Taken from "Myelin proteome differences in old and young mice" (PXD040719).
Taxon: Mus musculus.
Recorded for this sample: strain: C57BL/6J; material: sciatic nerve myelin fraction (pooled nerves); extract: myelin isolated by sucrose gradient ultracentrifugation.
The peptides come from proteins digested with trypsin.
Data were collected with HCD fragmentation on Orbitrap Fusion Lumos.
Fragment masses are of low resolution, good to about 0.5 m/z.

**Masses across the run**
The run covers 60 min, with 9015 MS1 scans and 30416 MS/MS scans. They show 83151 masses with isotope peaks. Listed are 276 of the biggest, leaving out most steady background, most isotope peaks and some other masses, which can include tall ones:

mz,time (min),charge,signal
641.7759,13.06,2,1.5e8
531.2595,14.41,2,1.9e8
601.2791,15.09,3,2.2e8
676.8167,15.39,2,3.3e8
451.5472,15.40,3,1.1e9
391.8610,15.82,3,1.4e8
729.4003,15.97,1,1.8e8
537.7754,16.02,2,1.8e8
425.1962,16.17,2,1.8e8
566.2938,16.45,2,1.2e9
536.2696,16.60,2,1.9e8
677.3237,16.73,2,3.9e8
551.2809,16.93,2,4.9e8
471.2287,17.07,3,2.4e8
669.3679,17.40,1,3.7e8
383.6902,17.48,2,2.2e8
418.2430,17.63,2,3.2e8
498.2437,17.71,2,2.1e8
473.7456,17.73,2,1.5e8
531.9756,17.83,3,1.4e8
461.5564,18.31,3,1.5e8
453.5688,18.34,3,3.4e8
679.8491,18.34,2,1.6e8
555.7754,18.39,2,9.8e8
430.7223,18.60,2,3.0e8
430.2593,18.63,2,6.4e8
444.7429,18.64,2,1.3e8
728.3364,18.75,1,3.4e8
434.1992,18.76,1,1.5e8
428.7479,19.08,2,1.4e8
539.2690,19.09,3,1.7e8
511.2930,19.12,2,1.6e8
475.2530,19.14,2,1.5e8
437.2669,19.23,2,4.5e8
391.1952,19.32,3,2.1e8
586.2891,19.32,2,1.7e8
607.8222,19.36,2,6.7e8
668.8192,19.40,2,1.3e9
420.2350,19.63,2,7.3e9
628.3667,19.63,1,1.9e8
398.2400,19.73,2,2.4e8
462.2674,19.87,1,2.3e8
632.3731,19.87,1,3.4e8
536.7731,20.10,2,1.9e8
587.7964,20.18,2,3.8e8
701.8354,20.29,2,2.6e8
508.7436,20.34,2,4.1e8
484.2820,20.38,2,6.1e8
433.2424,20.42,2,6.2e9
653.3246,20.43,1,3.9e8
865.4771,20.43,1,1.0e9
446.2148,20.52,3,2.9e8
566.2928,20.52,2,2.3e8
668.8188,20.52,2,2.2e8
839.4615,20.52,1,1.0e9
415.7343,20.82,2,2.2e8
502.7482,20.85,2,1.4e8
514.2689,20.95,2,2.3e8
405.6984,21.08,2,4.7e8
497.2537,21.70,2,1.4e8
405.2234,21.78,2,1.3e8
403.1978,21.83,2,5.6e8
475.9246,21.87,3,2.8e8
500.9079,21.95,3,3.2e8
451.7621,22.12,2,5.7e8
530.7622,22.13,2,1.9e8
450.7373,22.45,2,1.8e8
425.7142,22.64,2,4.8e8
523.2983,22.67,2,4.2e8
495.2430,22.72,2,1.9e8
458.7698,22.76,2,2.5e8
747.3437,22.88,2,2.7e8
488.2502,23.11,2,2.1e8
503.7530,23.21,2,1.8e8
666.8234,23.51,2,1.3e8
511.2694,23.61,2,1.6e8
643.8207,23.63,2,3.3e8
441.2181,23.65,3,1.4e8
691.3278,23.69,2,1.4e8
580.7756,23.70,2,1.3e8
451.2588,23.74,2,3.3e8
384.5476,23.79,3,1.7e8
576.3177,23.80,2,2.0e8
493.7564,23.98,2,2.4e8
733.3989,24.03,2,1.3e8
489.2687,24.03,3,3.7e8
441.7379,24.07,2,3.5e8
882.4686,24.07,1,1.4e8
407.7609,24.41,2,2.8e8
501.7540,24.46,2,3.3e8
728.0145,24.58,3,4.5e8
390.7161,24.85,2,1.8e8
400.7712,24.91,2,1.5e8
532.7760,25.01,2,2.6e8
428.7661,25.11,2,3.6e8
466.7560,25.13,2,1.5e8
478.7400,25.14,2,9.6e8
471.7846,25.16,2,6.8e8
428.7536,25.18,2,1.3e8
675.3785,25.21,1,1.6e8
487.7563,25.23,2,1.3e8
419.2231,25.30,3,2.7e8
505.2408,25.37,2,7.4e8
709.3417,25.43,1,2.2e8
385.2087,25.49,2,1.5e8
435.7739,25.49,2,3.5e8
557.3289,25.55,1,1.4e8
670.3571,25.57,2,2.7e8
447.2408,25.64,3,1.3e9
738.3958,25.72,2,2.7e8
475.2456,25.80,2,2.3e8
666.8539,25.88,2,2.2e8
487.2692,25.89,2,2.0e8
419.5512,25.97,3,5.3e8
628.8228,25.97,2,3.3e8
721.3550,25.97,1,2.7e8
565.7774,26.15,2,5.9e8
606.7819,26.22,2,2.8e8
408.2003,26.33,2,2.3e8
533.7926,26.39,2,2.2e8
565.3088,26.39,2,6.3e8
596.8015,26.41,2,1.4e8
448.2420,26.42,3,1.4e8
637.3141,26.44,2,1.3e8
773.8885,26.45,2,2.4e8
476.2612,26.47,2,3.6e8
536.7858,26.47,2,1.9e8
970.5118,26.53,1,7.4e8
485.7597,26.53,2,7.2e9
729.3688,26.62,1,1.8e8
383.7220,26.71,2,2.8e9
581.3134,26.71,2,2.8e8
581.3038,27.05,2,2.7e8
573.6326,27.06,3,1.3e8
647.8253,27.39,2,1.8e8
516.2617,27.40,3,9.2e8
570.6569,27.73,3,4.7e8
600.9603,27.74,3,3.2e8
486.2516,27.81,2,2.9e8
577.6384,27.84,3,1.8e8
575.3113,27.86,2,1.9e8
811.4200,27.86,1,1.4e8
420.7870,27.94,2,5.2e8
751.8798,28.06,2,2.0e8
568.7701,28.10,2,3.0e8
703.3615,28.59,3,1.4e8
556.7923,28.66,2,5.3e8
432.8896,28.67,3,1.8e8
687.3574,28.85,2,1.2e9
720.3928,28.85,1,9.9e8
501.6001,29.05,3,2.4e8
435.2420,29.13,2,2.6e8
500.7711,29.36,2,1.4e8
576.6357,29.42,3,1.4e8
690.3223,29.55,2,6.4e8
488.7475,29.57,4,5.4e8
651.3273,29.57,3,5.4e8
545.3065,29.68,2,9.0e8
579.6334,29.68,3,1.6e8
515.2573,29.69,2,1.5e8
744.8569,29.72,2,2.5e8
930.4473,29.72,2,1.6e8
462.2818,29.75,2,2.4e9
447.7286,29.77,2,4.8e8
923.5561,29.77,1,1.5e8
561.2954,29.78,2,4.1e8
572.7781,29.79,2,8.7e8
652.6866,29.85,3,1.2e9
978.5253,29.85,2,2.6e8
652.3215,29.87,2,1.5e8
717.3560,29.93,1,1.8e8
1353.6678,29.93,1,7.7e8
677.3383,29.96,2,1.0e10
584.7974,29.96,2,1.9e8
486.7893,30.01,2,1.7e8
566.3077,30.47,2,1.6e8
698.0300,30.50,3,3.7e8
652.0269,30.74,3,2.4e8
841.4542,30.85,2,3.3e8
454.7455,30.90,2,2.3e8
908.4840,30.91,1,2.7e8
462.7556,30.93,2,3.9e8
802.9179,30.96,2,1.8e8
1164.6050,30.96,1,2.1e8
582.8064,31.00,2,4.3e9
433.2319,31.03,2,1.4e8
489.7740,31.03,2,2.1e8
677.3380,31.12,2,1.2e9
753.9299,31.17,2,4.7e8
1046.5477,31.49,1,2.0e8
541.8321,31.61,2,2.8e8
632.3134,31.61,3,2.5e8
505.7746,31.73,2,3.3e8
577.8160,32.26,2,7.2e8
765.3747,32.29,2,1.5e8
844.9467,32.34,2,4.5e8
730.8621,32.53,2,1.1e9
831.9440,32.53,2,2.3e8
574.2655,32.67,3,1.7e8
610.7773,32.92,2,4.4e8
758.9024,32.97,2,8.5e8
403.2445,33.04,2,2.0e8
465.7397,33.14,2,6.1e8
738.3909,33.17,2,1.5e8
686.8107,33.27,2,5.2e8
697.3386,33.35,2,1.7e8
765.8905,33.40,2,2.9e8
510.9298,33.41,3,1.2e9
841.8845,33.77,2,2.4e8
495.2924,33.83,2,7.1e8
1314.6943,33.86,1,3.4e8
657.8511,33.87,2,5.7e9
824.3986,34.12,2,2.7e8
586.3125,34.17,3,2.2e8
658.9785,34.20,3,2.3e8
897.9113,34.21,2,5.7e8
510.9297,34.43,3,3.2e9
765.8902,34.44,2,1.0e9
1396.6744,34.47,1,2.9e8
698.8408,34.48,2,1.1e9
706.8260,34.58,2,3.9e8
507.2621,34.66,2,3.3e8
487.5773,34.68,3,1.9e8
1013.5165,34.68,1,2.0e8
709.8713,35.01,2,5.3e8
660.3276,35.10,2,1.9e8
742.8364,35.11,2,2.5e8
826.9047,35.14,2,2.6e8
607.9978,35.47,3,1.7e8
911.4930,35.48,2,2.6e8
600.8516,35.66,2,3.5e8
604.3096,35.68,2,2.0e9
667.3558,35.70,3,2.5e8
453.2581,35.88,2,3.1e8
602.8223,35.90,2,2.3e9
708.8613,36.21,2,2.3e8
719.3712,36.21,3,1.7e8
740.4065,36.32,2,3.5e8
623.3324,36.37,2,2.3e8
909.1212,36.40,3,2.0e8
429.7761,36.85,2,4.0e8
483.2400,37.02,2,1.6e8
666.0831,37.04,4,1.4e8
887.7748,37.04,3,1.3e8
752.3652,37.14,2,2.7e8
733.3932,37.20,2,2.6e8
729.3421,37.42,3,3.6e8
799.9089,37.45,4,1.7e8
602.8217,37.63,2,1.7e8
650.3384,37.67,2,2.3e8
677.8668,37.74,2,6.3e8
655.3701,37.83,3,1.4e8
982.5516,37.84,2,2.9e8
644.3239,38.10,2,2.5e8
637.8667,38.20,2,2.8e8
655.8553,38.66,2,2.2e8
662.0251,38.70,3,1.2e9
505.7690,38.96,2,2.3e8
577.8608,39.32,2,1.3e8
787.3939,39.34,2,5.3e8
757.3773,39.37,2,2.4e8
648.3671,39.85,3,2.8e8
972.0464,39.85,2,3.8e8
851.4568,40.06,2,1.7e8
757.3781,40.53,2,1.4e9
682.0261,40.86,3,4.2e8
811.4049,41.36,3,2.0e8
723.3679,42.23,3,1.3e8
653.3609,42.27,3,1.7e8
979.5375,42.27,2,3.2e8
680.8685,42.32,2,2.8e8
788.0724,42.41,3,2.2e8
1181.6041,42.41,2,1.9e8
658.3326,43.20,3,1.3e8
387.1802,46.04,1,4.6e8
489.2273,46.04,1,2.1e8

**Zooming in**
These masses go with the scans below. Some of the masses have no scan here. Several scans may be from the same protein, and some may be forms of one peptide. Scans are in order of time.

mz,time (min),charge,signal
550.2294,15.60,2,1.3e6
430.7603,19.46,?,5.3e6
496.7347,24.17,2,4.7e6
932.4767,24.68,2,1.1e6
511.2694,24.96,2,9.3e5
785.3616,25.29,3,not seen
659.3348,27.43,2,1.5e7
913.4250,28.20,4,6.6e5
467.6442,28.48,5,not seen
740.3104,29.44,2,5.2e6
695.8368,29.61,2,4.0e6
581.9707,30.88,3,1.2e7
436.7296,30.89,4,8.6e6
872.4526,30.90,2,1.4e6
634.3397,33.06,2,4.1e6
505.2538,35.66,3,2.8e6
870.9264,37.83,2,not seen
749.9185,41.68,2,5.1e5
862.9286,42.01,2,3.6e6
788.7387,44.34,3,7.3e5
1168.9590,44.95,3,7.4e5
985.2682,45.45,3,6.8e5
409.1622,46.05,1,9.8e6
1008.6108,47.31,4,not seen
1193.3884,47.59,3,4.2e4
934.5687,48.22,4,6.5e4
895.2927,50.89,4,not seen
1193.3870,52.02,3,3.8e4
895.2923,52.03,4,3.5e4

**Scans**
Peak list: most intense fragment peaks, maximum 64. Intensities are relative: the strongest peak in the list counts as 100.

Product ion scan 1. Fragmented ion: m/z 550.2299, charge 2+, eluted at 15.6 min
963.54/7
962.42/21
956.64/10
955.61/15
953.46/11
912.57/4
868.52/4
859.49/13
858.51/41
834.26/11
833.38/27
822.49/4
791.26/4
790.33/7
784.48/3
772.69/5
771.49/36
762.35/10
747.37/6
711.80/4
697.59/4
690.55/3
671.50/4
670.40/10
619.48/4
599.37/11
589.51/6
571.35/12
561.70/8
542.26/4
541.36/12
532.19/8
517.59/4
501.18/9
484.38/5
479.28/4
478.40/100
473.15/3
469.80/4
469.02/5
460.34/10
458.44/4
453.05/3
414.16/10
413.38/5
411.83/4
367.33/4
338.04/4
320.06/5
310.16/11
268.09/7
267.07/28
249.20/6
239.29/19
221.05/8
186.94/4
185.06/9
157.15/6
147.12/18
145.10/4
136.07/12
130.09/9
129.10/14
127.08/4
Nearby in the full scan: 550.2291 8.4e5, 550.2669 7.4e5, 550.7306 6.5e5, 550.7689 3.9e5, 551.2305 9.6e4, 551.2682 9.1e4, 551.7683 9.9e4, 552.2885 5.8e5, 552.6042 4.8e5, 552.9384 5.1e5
Fragment annotation:
y1-H2O	129.10
Imm-Y	136.07
y1	147.12
b2-H2O	249.20
b2	267.07
y2 or a3	310.16
b3-H2O	320.06
b3	338.04
b4	501.18
precursor-H2O²⁺	541.36
y5	599.37
y6	762.35
b7	790.33
b7 iso1	791.26
y7	833.38
y7 iso1	834.26
b8	953.46
y8	962.42
y8 iso1	963.54
Possible sequences:
#1 HEAYGECYK, probability 99%
Source protein: Collagen alpha-2(VI) chain (Col6a2, Q02788)

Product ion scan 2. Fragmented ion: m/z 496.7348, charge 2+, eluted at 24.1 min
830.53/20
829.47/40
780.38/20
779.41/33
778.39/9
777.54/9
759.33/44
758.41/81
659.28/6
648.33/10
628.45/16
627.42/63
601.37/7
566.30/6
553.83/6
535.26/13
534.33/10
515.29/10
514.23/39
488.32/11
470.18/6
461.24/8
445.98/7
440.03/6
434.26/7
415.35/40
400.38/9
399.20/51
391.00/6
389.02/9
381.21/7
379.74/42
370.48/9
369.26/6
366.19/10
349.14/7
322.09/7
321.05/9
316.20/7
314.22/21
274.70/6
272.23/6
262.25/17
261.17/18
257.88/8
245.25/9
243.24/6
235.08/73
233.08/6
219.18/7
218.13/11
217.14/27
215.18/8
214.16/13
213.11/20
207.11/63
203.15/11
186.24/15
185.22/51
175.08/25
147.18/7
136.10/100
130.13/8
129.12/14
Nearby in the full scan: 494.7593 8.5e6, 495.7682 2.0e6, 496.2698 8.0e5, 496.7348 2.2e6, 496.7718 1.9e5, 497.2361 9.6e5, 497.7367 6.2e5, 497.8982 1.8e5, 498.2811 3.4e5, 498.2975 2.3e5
Fragment annotation:
y1	175.08
a2	207.11
b2-H2O	217.14
b2	235.08
y4²⁺	257.88
y5²⁺	314.22
b3	366.19
y6²⁺	379.74
y3-H2O	381.21
y3	399.20
y3 iso1	400.38
y7²⁺	415.35
b4-H2O	461.24
y4	514.23
y4 iso1	515.29
a5	566.30
y5	627.42
y5 iso1	628.45
y6	758.41
y6 iso1	759.33
y7	829.47
y7 iso1	830.53
Possible sequences:
#1 YAMLDHSR, probability 99%
Source protein: Myelin protein P0 (Mpz, P27573)

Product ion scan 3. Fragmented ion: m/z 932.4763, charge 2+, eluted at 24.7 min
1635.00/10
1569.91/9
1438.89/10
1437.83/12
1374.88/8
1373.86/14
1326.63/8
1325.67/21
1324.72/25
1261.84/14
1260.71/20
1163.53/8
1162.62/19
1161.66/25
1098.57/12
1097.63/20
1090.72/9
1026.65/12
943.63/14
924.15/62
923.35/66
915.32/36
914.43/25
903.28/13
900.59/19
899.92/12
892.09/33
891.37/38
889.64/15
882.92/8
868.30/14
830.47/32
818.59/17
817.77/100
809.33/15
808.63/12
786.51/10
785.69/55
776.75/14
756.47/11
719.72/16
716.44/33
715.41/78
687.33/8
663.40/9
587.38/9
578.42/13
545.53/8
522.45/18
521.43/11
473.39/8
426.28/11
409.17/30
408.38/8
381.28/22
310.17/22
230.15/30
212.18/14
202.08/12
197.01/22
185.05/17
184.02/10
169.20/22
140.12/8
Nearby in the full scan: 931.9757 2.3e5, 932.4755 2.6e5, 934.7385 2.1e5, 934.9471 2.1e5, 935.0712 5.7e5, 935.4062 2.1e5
Fragment annotation:
a2	202.08
b2-H2O	212.18
b2	230.15
b3-NH3	310.17
b4-H2O	408.38
b4-NH3	409.17
b4	426.28
y4-H2O	473.39
b5-H2O	521.43
b5-NH3	522.45
y5	578.42
y6	715.41
y6 iso1	716.44
b7-NH3	756.47
b14²⁺ or y14-H2O²⁺	808.63
y14²⁺	817.77
y7	830.47
precursor-H2O²⁺	923.35
y8	943.63
y9	1090.72
y10	1161.66
y10 iso1	1162.62
y11	1324.72
y11 iso1	1325.67
y12	1437.83
y12 iso1	1438.89
Possible sequences:
#1 QTPVLYAM[Oxidation]LDHSRSTK selected as M+1, probability 99%
Source protein: Myelin protein P0 (Mpz, P27573)

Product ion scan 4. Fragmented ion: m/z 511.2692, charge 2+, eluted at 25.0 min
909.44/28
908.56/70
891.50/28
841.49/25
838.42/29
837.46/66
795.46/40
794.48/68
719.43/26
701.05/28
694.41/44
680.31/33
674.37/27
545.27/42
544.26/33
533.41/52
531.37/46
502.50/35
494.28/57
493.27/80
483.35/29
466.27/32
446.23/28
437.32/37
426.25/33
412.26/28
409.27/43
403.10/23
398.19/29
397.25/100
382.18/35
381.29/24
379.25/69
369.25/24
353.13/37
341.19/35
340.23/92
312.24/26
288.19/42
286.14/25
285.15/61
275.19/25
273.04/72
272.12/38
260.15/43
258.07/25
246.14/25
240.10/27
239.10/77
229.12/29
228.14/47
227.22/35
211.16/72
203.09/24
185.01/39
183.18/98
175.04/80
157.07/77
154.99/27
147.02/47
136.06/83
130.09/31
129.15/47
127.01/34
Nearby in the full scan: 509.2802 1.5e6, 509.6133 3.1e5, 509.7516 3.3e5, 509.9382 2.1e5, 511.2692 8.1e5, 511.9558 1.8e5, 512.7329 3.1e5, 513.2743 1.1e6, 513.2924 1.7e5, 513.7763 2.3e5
Fragment annotation:
y1-H2O	129.15
y1	147.02
b2-NH3	211.16
b2	228.14
y2	260.15
y4	446.23
precursor-H2O²⁺	502.50
y5	533.41
y6	680.31
y7	794.48
y7 iso1	795.46
y8-NH3	891.50
y8	908.56
y8 iso1	909.44
Possible sequences:
#1 INNFSADIK, probability 98%
Source protein: Plastin-3 (Pls3, Q99K51)

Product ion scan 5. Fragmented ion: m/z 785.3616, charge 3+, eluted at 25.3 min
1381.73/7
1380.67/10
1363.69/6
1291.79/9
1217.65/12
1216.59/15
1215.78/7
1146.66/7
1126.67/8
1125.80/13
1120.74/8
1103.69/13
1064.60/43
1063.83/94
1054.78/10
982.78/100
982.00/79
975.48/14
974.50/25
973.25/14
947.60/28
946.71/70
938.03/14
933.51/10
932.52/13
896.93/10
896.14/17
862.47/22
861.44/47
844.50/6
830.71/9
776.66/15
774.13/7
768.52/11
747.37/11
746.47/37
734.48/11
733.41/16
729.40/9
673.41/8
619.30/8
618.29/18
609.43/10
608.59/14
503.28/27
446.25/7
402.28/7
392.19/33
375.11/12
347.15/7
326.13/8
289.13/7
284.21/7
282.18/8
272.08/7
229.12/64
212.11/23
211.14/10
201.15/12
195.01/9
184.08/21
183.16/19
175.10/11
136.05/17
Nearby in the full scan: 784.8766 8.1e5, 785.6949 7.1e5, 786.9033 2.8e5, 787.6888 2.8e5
Fragment annotation:
Imm-Y	136.05
y1	175.10
a2	201.15
b2-H2O	211.14
b2-NH3	212.11
b2	229.12
y2-NH3	272.08
y2	289.13
b3-NH3	375.11
b3	392.19
y3	402.28
b4-NH3	446.25
y4	503.28
y5	618.29
y5 iso1	619.30
y6-NH3	729.40
y6	746.47
y14²⁺	830.71
y7-NH3	844.50
y7	861.44
y7 iso1	862.47
y15²⁺	896.14
y16²⁺	946.71
y8	974.50
y8 iso1	975.48
y17²⁺	982.00
y18²⁺	1063.83
y9	1103.69
y19²⁺	1120.74
b12-NH3	1363.69
b12	1380.67
b12 iso1	1381.73
Possible sequences:
#1 NNYATMRPDSTEIDQDTINR, probability 99%
Source protein: Collagen alpha-2(VI) chain (Col6a2, Q02788)

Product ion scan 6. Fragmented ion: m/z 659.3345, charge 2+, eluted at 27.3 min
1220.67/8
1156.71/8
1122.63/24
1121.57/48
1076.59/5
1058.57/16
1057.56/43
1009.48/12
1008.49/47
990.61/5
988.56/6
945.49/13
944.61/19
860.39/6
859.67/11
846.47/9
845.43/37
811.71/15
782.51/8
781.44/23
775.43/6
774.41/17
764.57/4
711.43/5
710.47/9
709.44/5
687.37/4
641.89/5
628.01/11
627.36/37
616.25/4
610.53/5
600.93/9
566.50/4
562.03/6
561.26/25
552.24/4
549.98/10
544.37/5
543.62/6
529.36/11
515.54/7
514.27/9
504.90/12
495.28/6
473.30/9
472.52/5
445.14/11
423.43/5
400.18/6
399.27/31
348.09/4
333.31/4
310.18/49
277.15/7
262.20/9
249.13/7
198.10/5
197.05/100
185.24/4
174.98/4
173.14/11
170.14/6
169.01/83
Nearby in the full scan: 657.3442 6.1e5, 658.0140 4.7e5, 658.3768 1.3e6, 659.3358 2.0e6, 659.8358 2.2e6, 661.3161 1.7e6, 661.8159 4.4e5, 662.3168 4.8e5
Relative to scan 2, the neutral mass is about 325.20 Da heavier. The peaks in common include that scan's y3, y4 and y5.
Fragment annotation:
a2	169.01
b2	197.05
y2	262.20
b3	310.18
y3	399.27
y3 iso1	400.18
y7²⁺	423.43
b4	473.30
y8²⁺	504.90
y4	514.27
b5	544.37
y9²⁺	561.26
y5	627.36
y6	774.41
y6 iso1	775.43
y7	845.43
y7 iso1	846.47
y8-H2O	990.61
y8	1008.49
y8 iso1	1009.48
y9	1121.57
y9 iso1	1122.63
y10	1220.67
Possible sequences:
#1 PVLYAM[Oxidation]LDHSR, probability 99%
Source protein: Myelin protein P0 (Mpz, P27573)

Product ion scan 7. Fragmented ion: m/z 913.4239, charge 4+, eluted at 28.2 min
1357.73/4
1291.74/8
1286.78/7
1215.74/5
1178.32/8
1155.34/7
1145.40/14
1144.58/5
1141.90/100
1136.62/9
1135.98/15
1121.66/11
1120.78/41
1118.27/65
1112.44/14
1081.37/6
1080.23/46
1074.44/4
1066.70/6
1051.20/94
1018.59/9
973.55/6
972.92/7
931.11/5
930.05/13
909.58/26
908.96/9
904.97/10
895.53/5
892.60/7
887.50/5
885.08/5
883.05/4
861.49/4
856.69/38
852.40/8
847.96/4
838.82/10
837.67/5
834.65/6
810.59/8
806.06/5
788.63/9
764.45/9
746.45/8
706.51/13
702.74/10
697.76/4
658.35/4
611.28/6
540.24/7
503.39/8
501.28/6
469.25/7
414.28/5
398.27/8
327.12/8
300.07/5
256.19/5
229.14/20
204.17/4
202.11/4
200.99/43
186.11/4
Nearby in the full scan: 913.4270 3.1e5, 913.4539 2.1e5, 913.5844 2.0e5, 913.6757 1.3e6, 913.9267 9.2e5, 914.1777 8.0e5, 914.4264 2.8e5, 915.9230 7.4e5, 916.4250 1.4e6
Against scan 5, the neutral mass is about 1296.60 Da heavier. The peaks in common include scan 5's y4, y6, y7 and y19²⁺.
Fragment annotation:
a2	200.99
b2	229.14
b3	300.07
b4	414.28
b5	501.28
y4	503.39
b12²⁺	706.51
y6	746.45
y7	861.49
precursor-H2O⁴⁺	908.96
y23³⁺	930.05
y25³⁺	1018.59
y26³⁺	1051.20
y27³⁺	1080.23
y28³⁺	1118.27
y19²⁺	1120.78
y29³⁺	1141.90
y20²⁺	1178.32
y11	1291.74
Possible sequences:
#1 DIANSPHELYRN[Deamidated]NYATMRPDSTEIDQDTINR, probability 75%
#2 DIANSPHELYRNN[Deamidated]YATMRPDSTEIDQDTINR, probability 10%
Same sequence; the site is what is uncertain.
Source protein: Collagen alpha-2(VI) chain (Col6a2, Q02788)

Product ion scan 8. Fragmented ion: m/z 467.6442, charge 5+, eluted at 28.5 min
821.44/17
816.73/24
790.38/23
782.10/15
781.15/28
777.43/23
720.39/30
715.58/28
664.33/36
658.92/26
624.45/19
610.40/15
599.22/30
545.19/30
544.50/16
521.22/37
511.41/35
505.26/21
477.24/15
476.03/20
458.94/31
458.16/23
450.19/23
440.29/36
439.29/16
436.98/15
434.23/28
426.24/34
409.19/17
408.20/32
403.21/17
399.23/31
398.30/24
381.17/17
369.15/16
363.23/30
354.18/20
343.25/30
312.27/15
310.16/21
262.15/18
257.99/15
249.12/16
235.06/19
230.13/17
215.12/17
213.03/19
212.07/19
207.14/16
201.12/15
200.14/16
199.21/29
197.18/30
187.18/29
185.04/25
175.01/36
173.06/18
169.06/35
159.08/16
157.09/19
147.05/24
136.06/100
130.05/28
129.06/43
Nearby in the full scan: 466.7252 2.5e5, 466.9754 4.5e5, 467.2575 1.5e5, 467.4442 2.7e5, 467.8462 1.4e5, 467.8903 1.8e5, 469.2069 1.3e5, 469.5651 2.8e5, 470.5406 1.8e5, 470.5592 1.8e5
Fragment annotation:
y1-H2O	129.06
Imm-Y	136.06
y1	147.05
b2-H2O	212.07
b2	230.13
b3-NH3	310.16
y3	363.23
b4-H2O	408.20
b4	426.24
y4	434.23
y5	505.26
y14³⁺ or b5-H2O	521.22
y12²⁺	658.92
y13²⁺	715.58
y14²⁺	781.15
y15²⁺	816.73
y8	821.44
Possible sequences:
#1 QTPVLYAMLDHSRSTKAASEK selected as M+1, probability 99%
Source protein: Myelin protein P0 (Mpz, P27573)

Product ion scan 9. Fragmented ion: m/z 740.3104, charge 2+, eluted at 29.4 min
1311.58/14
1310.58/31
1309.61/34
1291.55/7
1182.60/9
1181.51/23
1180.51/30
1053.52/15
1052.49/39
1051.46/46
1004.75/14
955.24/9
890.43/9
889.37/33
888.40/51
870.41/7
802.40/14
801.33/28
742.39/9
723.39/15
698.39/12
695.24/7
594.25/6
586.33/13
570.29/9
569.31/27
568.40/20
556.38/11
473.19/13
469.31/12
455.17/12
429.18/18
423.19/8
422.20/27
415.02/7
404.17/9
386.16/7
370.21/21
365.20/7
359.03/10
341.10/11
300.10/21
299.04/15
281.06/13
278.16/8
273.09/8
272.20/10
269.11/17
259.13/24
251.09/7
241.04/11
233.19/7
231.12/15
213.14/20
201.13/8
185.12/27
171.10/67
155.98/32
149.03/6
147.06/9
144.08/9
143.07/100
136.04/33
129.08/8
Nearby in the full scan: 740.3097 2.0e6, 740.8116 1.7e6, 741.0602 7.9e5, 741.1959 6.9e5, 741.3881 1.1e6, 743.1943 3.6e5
Fragment annotation:
y1-H2O	129.08
Imm-Y	136.04
a2	143.07
y1	147.06
b2	171.10
a3	272.20
y2	278.16
b3	300.10
y3	365.20
y4-H2O	404.17
y4	422.20
y4 iso1	423.19
b4	429.18
y5	569.31
y5 iso1	570.29
y6	698.39
y7	801.33
y7 iso1	802.40
y8-H2O	870.41
y8	888.40
y8 iso1	889.37
y9	1051.46
y9 iso1	1052.49
y10	1180.51
y10 iso1	1181.51
y11-H2O	1291.55
y11	1309.61
y11 iso1	1310.58
Possible sequences:
#1 AVEEYSCEFGSMK, probability 99%
Source protein: Solute carrier family 25 member 3 (Slc25a3, Q8VEM8)

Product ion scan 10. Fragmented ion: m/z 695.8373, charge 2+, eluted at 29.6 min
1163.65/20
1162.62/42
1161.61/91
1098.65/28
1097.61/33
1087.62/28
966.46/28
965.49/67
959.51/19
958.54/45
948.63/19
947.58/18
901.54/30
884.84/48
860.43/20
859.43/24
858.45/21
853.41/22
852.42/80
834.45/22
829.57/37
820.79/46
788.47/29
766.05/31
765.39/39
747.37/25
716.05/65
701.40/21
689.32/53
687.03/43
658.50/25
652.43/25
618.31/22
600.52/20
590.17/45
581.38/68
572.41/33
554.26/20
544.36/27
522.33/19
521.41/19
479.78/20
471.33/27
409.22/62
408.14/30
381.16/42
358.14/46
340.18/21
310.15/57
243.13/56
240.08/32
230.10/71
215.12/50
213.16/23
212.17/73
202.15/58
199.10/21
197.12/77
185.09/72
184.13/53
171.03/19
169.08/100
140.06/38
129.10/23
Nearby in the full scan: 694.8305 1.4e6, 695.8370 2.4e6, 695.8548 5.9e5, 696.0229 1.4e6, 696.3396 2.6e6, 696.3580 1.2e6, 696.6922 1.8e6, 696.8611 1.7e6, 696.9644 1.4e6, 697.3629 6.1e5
Fragment annotation:
a2	202.15
b2-H2O	212.17
b2	230.10
y2	243.13
b3-NH3	310.15
y3-H2O	340.18
y3	358.14
b4-NH3	409.22
y4	471.33
b5-H2O	521.41
y10²⁺	581.38
y5	618.31
precursor-H2O²⁺	687.03
y6	689.32
y7-H2O	834.45
y7	852.42
y7 iso1	853.41
y8	965.49
y8 iso1	966.46
y10	1161.61
y10 iso1	1162.62
Possible sequences:
#1 QTPVLYAM[Oxidation]LDHS, probability 99%
Source protein: Myelin protein P0 (Mpz, P27573)

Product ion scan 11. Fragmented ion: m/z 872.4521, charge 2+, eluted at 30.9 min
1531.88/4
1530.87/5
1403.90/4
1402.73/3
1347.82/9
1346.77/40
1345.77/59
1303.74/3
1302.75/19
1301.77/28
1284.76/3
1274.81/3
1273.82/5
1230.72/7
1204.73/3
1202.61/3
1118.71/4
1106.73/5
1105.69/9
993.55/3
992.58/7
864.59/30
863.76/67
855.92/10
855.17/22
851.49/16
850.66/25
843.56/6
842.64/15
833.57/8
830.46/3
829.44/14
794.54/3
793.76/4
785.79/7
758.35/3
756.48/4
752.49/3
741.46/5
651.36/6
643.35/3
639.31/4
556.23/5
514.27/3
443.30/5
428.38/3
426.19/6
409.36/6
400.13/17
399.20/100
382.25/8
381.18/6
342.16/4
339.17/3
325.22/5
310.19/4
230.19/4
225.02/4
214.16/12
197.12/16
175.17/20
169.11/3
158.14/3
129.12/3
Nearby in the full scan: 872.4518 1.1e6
Against scan 2, this peptide measures about 751.43 Da heavier. Shared peaks include scan 2's y1, y3, y4, y6 and y7.
Fragment annotation:
y1-NH3	158.14
y1	175.17
b2-NH3	197.12
b2	214.16
b3-NH3	325.22
b3	342.16
y3-H2O	381.18
y3-NH3	382.25
y3	399.20
y3 iso1	400.13
b4-NH3	426.19
b4	443.30
y4	514.27
b6	639.31
y11²⁺	651.36
y6-NH3	741.46
b7	752.49
y6	758.35
y7	829.44
y7 iso1	830.46
precursor-H2O²⁺	863.76
y8	992.58
y8 iso1	993.55
y9	1105.69
y9 iso1	1106.73
y10	1204.73
b11	1230.72
y11-NH3	1284.76
y11	1301.77
y11 iso1	1302.75
b12	1345.77
b12 iso1	1346.77
y12	1402.73
y13	1530.87
y13 iso1	1531.88
Possible sequences:
#1 GRQTPVLYAMLDHSR, probability 99%
Source protein: Myelin protein P0 (Mpz, P27573)

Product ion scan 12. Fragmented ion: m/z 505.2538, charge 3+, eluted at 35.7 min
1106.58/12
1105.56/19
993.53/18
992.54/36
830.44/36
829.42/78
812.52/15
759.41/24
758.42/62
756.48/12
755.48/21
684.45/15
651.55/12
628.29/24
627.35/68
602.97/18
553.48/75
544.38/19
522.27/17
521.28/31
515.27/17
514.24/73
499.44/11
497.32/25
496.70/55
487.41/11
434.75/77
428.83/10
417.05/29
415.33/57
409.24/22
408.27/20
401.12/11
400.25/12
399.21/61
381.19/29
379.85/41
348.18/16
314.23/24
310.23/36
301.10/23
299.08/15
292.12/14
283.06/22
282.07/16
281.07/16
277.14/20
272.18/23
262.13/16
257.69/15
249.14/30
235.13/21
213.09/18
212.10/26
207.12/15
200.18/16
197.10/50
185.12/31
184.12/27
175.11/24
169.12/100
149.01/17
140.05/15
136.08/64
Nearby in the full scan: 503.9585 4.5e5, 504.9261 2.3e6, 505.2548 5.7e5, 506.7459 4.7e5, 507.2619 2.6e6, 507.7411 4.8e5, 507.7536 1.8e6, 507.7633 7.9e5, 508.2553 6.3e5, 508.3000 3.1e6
Relative to scan 11, the neutral mass is about 230.15 Da lighter. Shared peaks include scan 11's y1, y3, y4, y6, y7, y8, y9 and y11²⁺. Moved by the same mass: scan 11's b6 to 409.24 (b4 here).
Fragment annotation:
Imm-Y	136.08
y1	175.11
a2	185.12
y3²⁺	200.18
y4²⁺	257.69
y2	262.13
b3-H2O	292.12
b3	310.23
y5²⁺	314.23
y6²⁺	379.85
y3	399.21
y3 iso1	400.25
b4	409.24
y7²⁺	415.33
y11³⁺	434.75
y8²⁺	496.70
precursor-H2O³⁺	499.44
y4	514.24
y4 iso1	515.27
y9²⁺	553.48
y10²⁺	602.97
y5	627.35
y5 iso1	628.29
y11²⁺	651.55
y6	758.42
y6 iso1	759.41
y7	829.42
y7 iso1	830.44
y8	992.54
y8 iso1	993.53
y9	1105.56
y9 iso1	1106.58
Possible sequences:
#1 [Gln->pyro-Glu]-QTPVLYAMLDHSR, probability 99%
Source protein: Myelin protein P0 (Mpz, P27573)

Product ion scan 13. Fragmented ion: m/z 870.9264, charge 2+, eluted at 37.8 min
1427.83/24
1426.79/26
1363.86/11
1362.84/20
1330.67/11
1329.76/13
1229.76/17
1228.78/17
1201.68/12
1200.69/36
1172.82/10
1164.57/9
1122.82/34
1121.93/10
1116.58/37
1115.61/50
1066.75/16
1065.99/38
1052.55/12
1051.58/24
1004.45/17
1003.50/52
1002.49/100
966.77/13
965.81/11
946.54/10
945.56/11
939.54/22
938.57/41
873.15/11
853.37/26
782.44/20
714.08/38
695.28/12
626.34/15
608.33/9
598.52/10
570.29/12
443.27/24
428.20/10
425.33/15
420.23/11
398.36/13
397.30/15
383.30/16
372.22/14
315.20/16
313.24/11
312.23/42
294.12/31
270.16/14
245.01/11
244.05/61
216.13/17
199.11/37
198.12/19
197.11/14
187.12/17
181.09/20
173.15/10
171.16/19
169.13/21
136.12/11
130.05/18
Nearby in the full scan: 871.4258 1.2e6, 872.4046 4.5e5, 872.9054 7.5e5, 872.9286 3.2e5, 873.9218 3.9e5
Fragment annotation:
Imm-Y	136.12
a2	216.13
b2	244.05
b3	315.20
y4	420.23
b6-H2O	608.33
b6	626.34
y6	695.28
y13²⁺	714.08
y7	782.44
y8	945.56
y9	1002.49
y9 iso1	1003.50
y10	1115.61
y10 iso1	1116.58
y11	1228.78
y12	1329.76
y12 iso1	1330.67
y13	1426.79
y13 iso1	1427.83
Possible sequences:
#1 GWAPTLIGYSM[Oxidation]QGLCK, probability 99%
Source protein: Solute carrier family 25 member 3 (Slc25a3, Q8VEM8)

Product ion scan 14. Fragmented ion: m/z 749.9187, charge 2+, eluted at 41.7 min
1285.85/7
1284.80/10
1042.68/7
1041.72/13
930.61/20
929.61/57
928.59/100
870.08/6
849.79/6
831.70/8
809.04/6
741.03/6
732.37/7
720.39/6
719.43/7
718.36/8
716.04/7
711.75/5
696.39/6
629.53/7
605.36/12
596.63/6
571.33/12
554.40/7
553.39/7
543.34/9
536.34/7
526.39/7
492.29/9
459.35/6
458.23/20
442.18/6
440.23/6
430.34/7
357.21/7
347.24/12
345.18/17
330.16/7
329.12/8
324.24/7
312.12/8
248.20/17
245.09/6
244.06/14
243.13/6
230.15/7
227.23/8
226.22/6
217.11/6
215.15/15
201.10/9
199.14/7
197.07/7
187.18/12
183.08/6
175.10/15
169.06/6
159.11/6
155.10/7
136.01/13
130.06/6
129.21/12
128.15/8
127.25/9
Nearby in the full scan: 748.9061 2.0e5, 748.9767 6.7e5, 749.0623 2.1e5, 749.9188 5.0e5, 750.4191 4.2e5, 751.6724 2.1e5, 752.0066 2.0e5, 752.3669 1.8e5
Fragment annotation:
y1	175.10
a2	187.18
b2-H2O	197.07
b2	215.15
b3-H2O	312.12
b3	330.16
a4	430.34
b4-H2O	440.23
b4	458.23
b4 iso1	459.35
y4	492.29
a5	543.34
b5-H2O	553.39
b5	571.33
y5	605.36
y6	718.36
precursor-H2O²⁺	741.03
y8	928.59
y8 iso1	929.61
y9	1041.72
y9 iso1	1042.68
y11	1284.80
y11 iso1	1285.85
Possible sequences:
#1 LTDQLPLIIVCDR, probability 99%
Source protein: Clathrin heavy chain 1 (Cltc, Q68FD5)

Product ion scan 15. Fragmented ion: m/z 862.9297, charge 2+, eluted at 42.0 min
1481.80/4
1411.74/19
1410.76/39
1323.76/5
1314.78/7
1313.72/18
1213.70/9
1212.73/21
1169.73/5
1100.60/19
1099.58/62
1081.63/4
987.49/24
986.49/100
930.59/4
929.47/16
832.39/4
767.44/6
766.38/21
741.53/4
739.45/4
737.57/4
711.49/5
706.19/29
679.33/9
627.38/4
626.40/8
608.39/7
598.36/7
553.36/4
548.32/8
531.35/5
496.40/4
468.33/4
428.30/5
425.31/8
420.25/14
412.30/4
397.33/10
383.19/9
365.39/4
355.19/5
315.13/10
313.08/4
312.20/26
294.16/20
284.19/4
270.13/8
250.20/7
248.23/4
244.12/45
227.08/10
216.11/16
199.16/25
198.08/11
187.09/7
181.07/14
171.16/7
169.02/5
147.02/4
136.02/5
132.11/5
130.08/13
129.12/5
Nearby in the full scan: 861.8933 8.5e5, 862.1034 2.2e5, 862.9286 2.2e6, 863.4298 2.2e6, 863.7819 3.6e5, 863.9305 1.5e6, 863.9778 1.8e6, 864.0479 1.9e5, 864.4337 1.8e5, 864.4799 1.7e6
Compared with scan 13, this peptide measures about 15.99 Da lighter. The peaks in common include scan 13's b2, b3, b6 and y4. Shifted by that mass: scan 13's y6 to 679.33, y7 to 766.38, y8 to 929.47, y9 to 986.49, y10 to 1099.58.
Fragment annotation:
y1-H2O	129.12
y1-NH3	130.08
Imm-Y	136.02
y1	147.02
a2	216.11
b2-NH3	227.08
b2	244.12
y2	250.20
b3	315.13
b4	412.30
y4	420.25
y5-NH3	531.35
y5	548.32
a6	598.36
b6-H2O	608.39
b6	626.40
b6 iso1	627.38
y6	679.33
y13²⁺	706.19
a7	711.49
b7	739.45
y14²⁺	741.53
y7	766.38
y7 iso1	767.44
y8	929.47
y8 iso1	930.59
y9	986.49
y9 iso1	987.49
y10-H2O	1081.63
y10	1099.58
y10 iso1	1100.60
y11	1212.73
y11 iso1	1213.70
y12	1313.72
y12 iso1	1314.78
y13	1410.76
y13 iso1	1411.74
y14	1481.80
Possible sequences:
#1 GWAPTLIGYSMQGLCK, probability 99%
Source protein: Solute carrier family 25 member 3 (Slc25a3, Q8VEM8)

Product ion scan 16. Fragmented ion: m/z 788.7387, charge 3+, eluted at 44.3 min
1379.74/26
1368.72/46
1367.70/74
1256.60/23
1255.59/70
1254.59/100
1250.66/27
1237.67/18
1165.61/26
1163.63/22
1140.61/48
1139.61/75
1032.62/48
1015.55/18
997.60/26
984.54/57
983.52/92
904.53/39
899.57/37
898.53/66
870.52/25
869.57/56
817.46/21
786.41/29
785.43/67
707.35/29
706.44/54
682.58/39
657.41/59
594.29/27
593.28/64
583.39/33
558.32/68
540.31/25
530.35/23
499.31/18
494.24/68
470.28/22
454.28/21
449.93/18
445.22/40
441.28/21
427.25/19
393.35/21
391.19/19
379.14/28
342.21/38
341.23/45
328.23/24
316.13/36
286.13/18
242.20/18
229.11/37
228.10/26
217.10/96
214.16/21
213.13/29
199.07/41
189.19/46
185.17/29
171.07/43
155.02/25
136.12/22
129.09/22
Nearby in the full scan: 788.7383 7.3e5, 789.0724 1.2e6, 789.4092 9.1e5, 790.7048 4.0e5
Fragment annotation:
y1-H2O	129.09
Imm-Y	136.12
a2	189.19
b2-H2O	199.07
b2	217.10
b3	316.13
y3	379.14
b7²⁺	393.35
b4-H2O	427.25
b4	445.22
b8²⁺	449.93
y4	494.24
b9²⁺	499.31
a5	530.35
b5-H2O	540.31
b5	558.32
y5	593.28
y5 iso1	594.29
b6	657.41
b13-H2O²⁺	682.58
y6	706.44
y6 iso1	707.35
b7	785.43
b7 iso1	786.41
y7	869.57
y7 iso1	870.52
b8	898.53
b8 iso1	899.57
y8	983.52
y8 iso1	984.54
b9	997.60
y10	1139.61
y10 iso1	1140.61
y11	1254.59
y11 iso1	1255.59
y12	1367.70
y12 iso1	1368.72
Possible sequences:
#1 SEVELVQIVIDGVNYLVDCEK, probability 99%
Source protein: Creatine kinase S-type, mitochondrial (Ckmt2, Q6P8J7)

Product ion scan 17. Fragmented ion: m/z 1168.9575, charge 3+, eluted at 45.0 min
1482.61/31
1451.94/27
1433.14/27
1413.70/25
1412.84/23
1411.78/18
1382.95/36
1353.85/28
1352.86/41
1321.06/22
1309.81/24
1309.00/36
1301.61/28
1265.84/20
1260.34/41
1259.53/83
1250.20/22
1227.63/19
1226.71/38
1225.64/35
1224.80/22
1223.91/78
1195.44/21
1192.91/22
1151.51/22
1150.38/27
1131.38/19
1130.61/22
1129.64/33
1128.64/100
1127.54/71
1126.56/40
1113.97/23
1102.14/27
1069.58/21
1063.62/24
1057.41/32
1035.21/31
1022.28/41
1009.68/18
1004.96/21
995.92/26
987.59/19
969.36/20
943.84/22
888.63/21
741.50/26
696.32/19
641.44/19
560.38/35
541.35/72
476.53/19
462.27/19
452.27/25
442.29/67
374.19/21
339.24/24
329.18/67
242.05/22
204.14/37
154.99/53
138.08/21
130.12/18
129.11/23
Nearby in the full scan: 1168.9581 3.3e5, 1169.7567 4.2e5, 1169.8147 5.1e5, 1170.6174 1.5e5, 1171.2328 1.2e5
Fragment annotation:
y1-H2O	129.11
b3	329.18
y3	374.19
b4	442.29
b5	541.35
y5	560.38
y6-H2O	641.44
b7	741.50
b8	888.63
y18²⁺	943.84
b9	987.59
y21²⁺	1057.41
y32³⁺	1102.14
y22²⁺	1113.97
y11	1128.64
y11 iso1	1129.64
y23²⁺	1195.44
y24²⁺	1223.91
y25-H2O²⁺	1250.20
y25²⁺	1259.53
y12	1265.84
y26²⁺	1309.00
y13	1352.86
y13 iso1	1353.85
y28²⁺	1433.14
y14	1451.94
y29²⁺	1482.61
Possible sequences:
#1 AEQLVVTFVAGYIAGVFCAIVSHPADSVVSVLNK selected as M+1, probability 98%
Source protein: Solute carrier family 25 member 3 (Slc25a3, Q8VEM8)

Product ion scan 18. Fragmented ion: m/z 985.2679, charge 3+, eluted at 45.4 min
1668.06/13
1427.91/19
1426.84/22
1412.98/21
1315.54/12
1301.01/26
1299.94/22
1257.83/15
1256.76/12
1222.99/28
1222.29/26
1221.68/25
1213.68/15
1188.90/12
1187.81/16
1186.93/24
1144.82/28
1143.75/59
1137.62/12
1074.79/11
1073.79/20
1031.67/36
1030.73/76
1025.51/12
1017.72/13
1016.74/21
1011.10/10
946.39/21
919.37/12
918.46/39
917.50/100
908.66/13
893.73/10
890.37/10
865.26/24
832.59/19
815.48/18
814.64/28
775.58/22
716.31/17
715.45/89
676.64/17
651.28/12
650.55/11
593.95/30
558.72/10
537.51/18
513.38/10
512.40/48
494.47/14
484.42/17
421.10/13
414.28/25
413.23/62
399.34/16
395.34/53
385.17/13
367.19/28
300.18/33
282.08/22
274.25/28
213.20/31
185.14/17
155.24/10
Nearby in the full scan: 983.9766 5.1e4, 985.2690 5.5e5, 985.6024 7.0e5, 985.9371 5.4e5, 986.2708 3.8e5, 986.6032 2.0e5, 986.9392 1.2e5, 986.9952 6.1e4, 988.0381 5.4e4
Fragment annotation:
a2	185.14
b2	213.20
y2	274.25
b3	300.18
b4-H2O	395.34
b4	413.23
a5	484.42
b5-H2O	494.47
b5	512.40
b5 iso1	513.38
y6	715.45
y6 iso1	716.31
y7	814.64
y7 iso1	815.48
y8	917.50
y8 iso1	918.46
y9	1030.73
y9 iso1	1031.67
y10	1143.75
y10 iso1	1144.82
y24²⁺	1221.68
y11	1256.76
y13	1426.84
y13 iso1	1427.91
y16	1668.06
Possible sequences:
#1 LVSLVPPLLLAAVGLAGLLLLCVPTQDVR, probability 99%
Source protein: Ectonucleoside triphosphate diphosphohydrolase 2 (Entpd2, O55026)

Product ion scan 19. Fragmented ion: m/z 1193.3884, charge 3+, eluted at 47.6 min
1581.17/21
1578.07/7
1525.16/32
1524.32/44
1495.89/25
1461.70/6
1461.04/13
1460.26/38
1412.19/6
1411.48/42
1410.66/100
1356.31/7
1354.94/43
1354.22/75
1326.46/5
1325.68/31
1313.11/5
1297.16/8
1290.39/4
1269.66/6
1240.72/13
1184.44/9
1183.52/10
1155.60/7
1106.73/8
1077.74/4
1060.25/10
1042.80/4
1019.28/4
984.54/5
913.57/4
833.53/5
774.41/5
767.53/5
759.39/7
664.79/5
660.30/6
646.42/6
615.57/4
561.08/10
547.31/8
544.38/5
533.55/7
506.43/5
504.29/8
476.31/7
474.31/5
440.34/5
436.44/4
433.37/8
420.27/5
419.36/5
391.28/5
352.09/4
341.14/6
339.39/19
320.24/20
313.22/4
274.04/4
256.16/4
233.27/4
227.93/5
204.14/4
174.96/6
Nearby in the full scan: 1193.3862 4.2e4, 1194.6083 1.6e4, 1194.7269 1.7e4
Fragment annotation:
b3	320.24
a4	391.28
b4	419.36
y3	474.31
a5	504.29
b7	660.30
b8	759.39
y18²⁺	1155.60
y19²⁺	1183.52
y20²⁺	1240.72
b14	1269.66
y21²⁺	1297.16
y22²⁺	1325.68
y23²⁺	1354.22
y24²⁺	1410.66
y25²⁺	1460.26
y26²⁺	1495.89
y27²⁺	1524.32
Possible sequences:
#1 YGVVLGAVIGGILGVVLLLLLLFYLIRYCWLR, probability 90%
Source protein: Myelin protein P0 (Mpz, P27573)

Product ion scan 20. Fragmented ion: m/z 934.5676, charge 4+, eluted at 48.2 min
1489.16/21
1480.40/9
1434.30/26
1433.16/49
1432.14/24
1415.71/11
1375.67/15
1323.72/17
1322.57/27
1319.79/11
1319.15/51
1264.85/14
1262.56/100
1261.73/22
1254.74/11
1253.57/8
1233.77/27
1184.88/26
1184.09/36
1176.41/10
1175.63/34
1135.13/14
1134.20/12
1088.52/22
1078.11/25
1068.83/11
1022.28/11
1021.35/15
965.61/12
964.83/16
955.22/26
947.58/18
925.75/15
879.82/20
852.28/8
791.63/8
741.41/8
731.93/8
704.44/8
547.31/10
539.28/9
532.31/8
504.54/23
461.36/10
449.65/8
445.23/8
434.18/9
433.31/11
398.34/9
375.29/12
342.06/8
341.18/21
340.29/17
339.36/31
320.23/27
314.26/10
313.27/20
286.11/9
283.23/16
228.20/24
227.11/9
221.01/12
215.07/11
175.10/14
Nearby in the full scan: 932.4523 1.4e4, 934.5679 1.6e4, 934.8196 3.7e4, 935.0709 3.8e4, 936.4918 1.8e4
Fragment annotation:
y1	175.10
b2	221.01
b3	320.23
y3	445.23
b5	532.31
b8-H2O	741.41
y21³⁺	879.82
y28³⁺	1068.83
y16²⁺	1078.11
y17²⁺	1135.13
y18²⁺	1184.09
y19²⁺	1233.77
y9-H2O	1261.73
y20²⁺	1262.56
y21²⁺	1319.15
y22²⁺	1375.67
y25²⁺	1489.16
Possible sequences:
#1 YGVVLGAVIGGILGVVLLLLLLFYLIRYCWLR[Deamidated]R, probability 35%
#2 YGVVLGAVIGGILGVVLLLLLLFYLIRYCWLRR selected as M+1, probability 30%
#3 YGVVLGAVIGGILGVVLLLLLLFYLIR[Deamidated]YCWLRR, probability 10%
Source protein: Myelin protein P0 (Mpz, P27573), if the peptide is right

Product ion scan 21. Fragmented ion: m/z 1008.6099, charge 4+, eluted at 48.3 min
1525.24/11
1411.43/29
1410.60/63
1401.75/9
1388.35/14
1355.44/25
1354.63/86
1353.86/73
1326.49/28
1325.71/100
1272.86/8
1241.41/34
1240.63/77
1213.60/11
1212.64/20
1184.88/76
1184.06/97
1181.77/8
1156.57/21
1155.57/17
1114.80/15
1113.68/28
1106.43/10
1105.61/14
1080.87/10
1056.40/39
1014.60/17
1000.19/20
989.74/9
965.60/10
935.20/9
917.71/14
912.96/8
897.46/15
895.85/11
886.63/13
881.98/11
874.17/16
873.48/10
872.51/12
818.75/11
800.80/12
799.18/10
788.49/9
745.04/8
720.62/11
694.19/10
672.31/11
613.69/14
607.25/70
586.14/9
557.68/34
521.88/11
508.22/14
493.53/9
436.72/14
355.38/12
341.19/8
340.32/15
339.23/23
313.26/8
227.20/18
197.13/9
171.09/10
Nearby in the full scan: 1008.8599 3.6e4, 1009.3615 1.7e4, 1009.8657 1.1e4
Compared with scan 19, the neutral mass is about 453.27 Da heavier. Shared peaks include scan 19's y18²⁺, y20²⁺, y23²⁺ and y24²⁺. Moved by the same mass: scan 19's b4 to 872.51 (b8 here), b7 to 1113.68 (b11 here), b8 to 1212.64 (b12 here).
Fragment annotation:
b2	197.13
b8²⁺	436.72
b9²⁺	493.53
b10²⁺	521.88
b11²⁺	557.68
b12²⁺	607.25
b15²⁺	720.62
b8	872.51
y13²⁺	886.63
a10	1014.60
y16²⁺	1056.40
y8-NH3 or y17²⁺	1105.61
b11	1113.68
b11 iso1	1114.80
y18²⁺	1155.57
y19²⁺	1184.06
b12	1212.64
b12 iso1	1213.60
y20²⁺	1240.63
b13 or y22²⁺	1325.71
y23²⁺	1353.86
y24²⁺	1410.60
Possible sequences:
#1 VPTRYGVVLGAVIGGILGVVLLLLLLFYLIRYCWLR, probability 90%
Source protein: Myelin protein P0 (Mpz, P27573)

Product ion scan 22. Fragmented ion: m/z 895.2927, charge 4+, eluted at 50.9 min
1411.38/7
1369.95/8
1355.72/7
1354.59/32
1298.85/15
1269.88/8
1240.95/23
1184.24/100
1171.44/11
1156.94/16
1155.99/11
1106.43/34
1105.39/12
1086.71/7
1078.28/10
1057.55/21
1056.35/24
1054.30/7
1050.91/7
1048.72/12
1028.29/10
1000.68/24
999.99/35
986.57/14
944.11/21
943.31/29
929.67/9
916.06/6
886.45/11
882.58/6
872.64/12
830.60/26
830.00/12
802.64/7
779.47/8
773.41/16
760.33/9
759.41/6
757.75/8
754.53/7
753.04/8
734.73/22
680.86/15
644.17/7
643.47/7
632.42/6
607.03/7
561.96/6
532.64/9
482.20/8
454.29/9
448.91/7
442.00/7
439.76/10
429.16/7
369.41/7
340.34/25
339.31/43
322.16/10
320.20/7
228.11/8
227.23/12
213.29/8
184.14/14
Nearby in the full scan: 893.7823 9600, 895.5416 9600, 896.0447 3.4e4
Same neutral mass as scan 19, in a different charge state, but 3 min later. The peaks in common include scan 19's b3, b8 and b14.
Fragment annotation:
b3	320.20
y6²⁺	448.91
y8²⁺	561.96
a7	632.42
b16²⁺	734.73
b8	759.41
y11²⁺	773.41
y12²⁺	830.00
b9	872.64
y13²⁺	886.45
b10	929.67
y14²⁺	943.31
b11	986.57
y15²⁺	999.99
y28³⁺	1054.30
y16²⁺	1056.35
b14	1269.88
Possible sequences:
#1 YGVVLGAVIGGILGVVLLLLLLFYLIRYCWLR, probability 99%
Source protein: Myelin protein P0 (Mpz, P27573)

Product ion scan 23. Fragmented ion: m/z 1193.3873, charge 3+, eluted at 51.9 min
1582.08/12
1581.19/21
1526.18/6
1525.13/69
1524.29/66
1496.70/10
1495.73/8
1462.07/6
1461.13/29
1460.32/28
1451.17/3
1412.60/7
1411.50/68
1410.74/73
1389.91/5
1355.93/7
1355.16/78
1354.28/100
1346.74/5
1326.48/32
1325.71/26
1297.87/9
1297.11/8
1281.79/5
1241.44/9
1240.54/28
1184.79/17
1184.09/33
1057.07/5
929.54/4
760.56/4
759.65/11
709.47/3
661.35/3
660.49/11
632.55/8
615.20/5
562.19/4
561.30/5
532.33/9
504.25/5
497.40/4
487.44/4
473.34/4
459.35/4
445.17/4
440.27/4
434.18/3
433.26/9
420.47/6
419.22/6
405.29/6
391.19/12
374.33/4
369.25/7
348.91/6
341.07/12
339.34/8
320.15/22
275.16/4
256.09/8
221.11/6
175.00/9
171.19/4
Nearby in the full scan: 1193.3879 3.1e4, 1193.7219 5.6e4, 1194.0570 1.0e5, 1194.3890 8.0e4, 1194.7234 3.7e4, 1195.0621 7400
The same neutral mass as scan 22, in a different charge state. Shared peaks include scan 22's b3, b8 and b10.
Fragment annotation:
y1	175.00
b2	221.11
b3	320.15
a4	391.19
b4	419.22
b5	532.33
a7	632.55
b7	660.49
b7 iso1	661.35
b8	759.65
b8 iso1	760.56
b10	929.54
y19²⁺	1184.09
a13	1184.79
y20²⁺	1240.54
y21²⁺	1297.11
y22²⁺	1325.71
y23²⁺	1354.28
y24²⁺	1410.74
y25²⁺	1460.32
y26²⁺	1495.73
y27²⁺	1524.29
Possible sequences:
#1 YGVVLGAVIGGILGVVLLLLLLFYLIRYCWLR, probability 90%
Source protein: Myelin protein P0 (Mpz, P27573)

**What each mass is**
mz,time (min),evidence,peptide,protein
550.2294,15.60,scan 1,HEAYGECYK,Col6a2
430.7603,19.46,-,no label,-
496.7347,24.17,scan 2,YAMLDHSR,Mpz
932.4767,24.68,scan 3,QTPVLYAM[Oxidation]LDHSRSTK selected as M+1,Mpz
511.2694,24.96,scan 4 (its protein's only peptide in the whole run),INNFSADIK,Pls3 (rests on one peptide)
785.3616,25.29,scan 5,NNYATMRPDSTEIDQDTINR,Col6a2
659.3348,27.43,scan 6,PVLYAM[Oxidation]LDHSR,Mpz
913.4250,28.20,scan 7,DIANSPHELYRN[Deamidated]NYATMRPDSTEIDQDTINR (site uncertain),Col6a2
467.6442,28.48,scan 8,QTPVLYAMLDHSRSTKAASEK selected as M+1,Mpz
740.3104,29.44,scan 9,AVEEYSCEFGSMK,Slc25a3
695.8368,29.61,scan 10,QTPVLYAM[Oxidation]LDHS,Mpz
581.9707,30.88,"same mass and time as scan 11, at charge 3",GRQTPVLYAMLDHSR,Mpz
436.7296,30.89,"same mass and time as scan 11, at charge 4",GRQTPVLYAMLDHSR,Mpz
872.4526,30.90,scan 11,GRQTPVLYAMLDHSR,Mpz
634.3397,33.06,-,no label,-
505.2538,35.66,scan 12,[Gln->pyro-Glu]-QTPVLYAMLDHSR,Mpz
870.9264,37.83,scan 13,GWAPTLIGYSM[Oxidation]QGLCK,Slc25a3
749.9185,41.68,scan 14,LTDQLPLIIVCDR,Cltc
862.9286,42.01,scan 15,GWAPTLIGYSMQGLCK,Slc25a3
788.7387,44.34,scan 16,SEVELVQIVIDGVNYLVDCEK,Ckmt2
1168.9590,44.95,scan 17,AEQLVVTFVAGYIAGVFCAIVSHPADSVVSVLNK selected as M+1,Slc25a3
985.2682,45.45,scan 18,LVSLVPPLLLAAVGLAGLLLLCVPTQDVR,Entpd2
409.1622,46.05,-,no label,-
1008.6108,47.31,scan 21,VPTRYGVVLGAVIGGILGVVLLLLLLFYLIRYCWLR,Mpz
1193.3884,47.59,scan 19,YGVVLGAVIGGILGVVLLLLLLFYLIRYCWLR,Mpz
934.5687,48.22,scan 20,YGVVLGAVIGGILGVVLLLLLLFYLIRYCWLR[Deamidated]R (only a guess),"Mpz, if the peptide is right"
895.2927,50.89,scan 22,YGVVLGAVIGGILGVVLLLLLLFYLIRYCWLR,Mpz
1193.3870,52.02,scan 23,YGVVLGAVIGGILGVVLLLLLLFYLIRYCWLR,Mpz
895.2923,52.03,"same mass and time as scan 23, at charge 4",YGVVLGAVIGGILGVVLLLLLLFYLIRYCWLR,Mpz

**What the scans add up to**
- Scans 1, 5 and 7: 3 peptides of Collagen alpha-2(VI) chain (Col6a2, Q02788). These scans cover residues 218-248 and 255-263 of its 1034 residues.
- Scans 2, 3, 6, 8, 10, 11, 12, 19, 21, 22 and 23: 9 peptides of Myelin protein P0 (Mpz, P27573). These scans cover residues 150-185 and 213-235 of its 248 residues. Scan 20 may belong here too.
- Scans 9, 13, 15 and 17: 3 peptides of Solute carrier family 25 member 3 (Slc25a3, Q8VEM8). These scans cover residues 46-58, 117-132 and 255-288 of its 357 residues.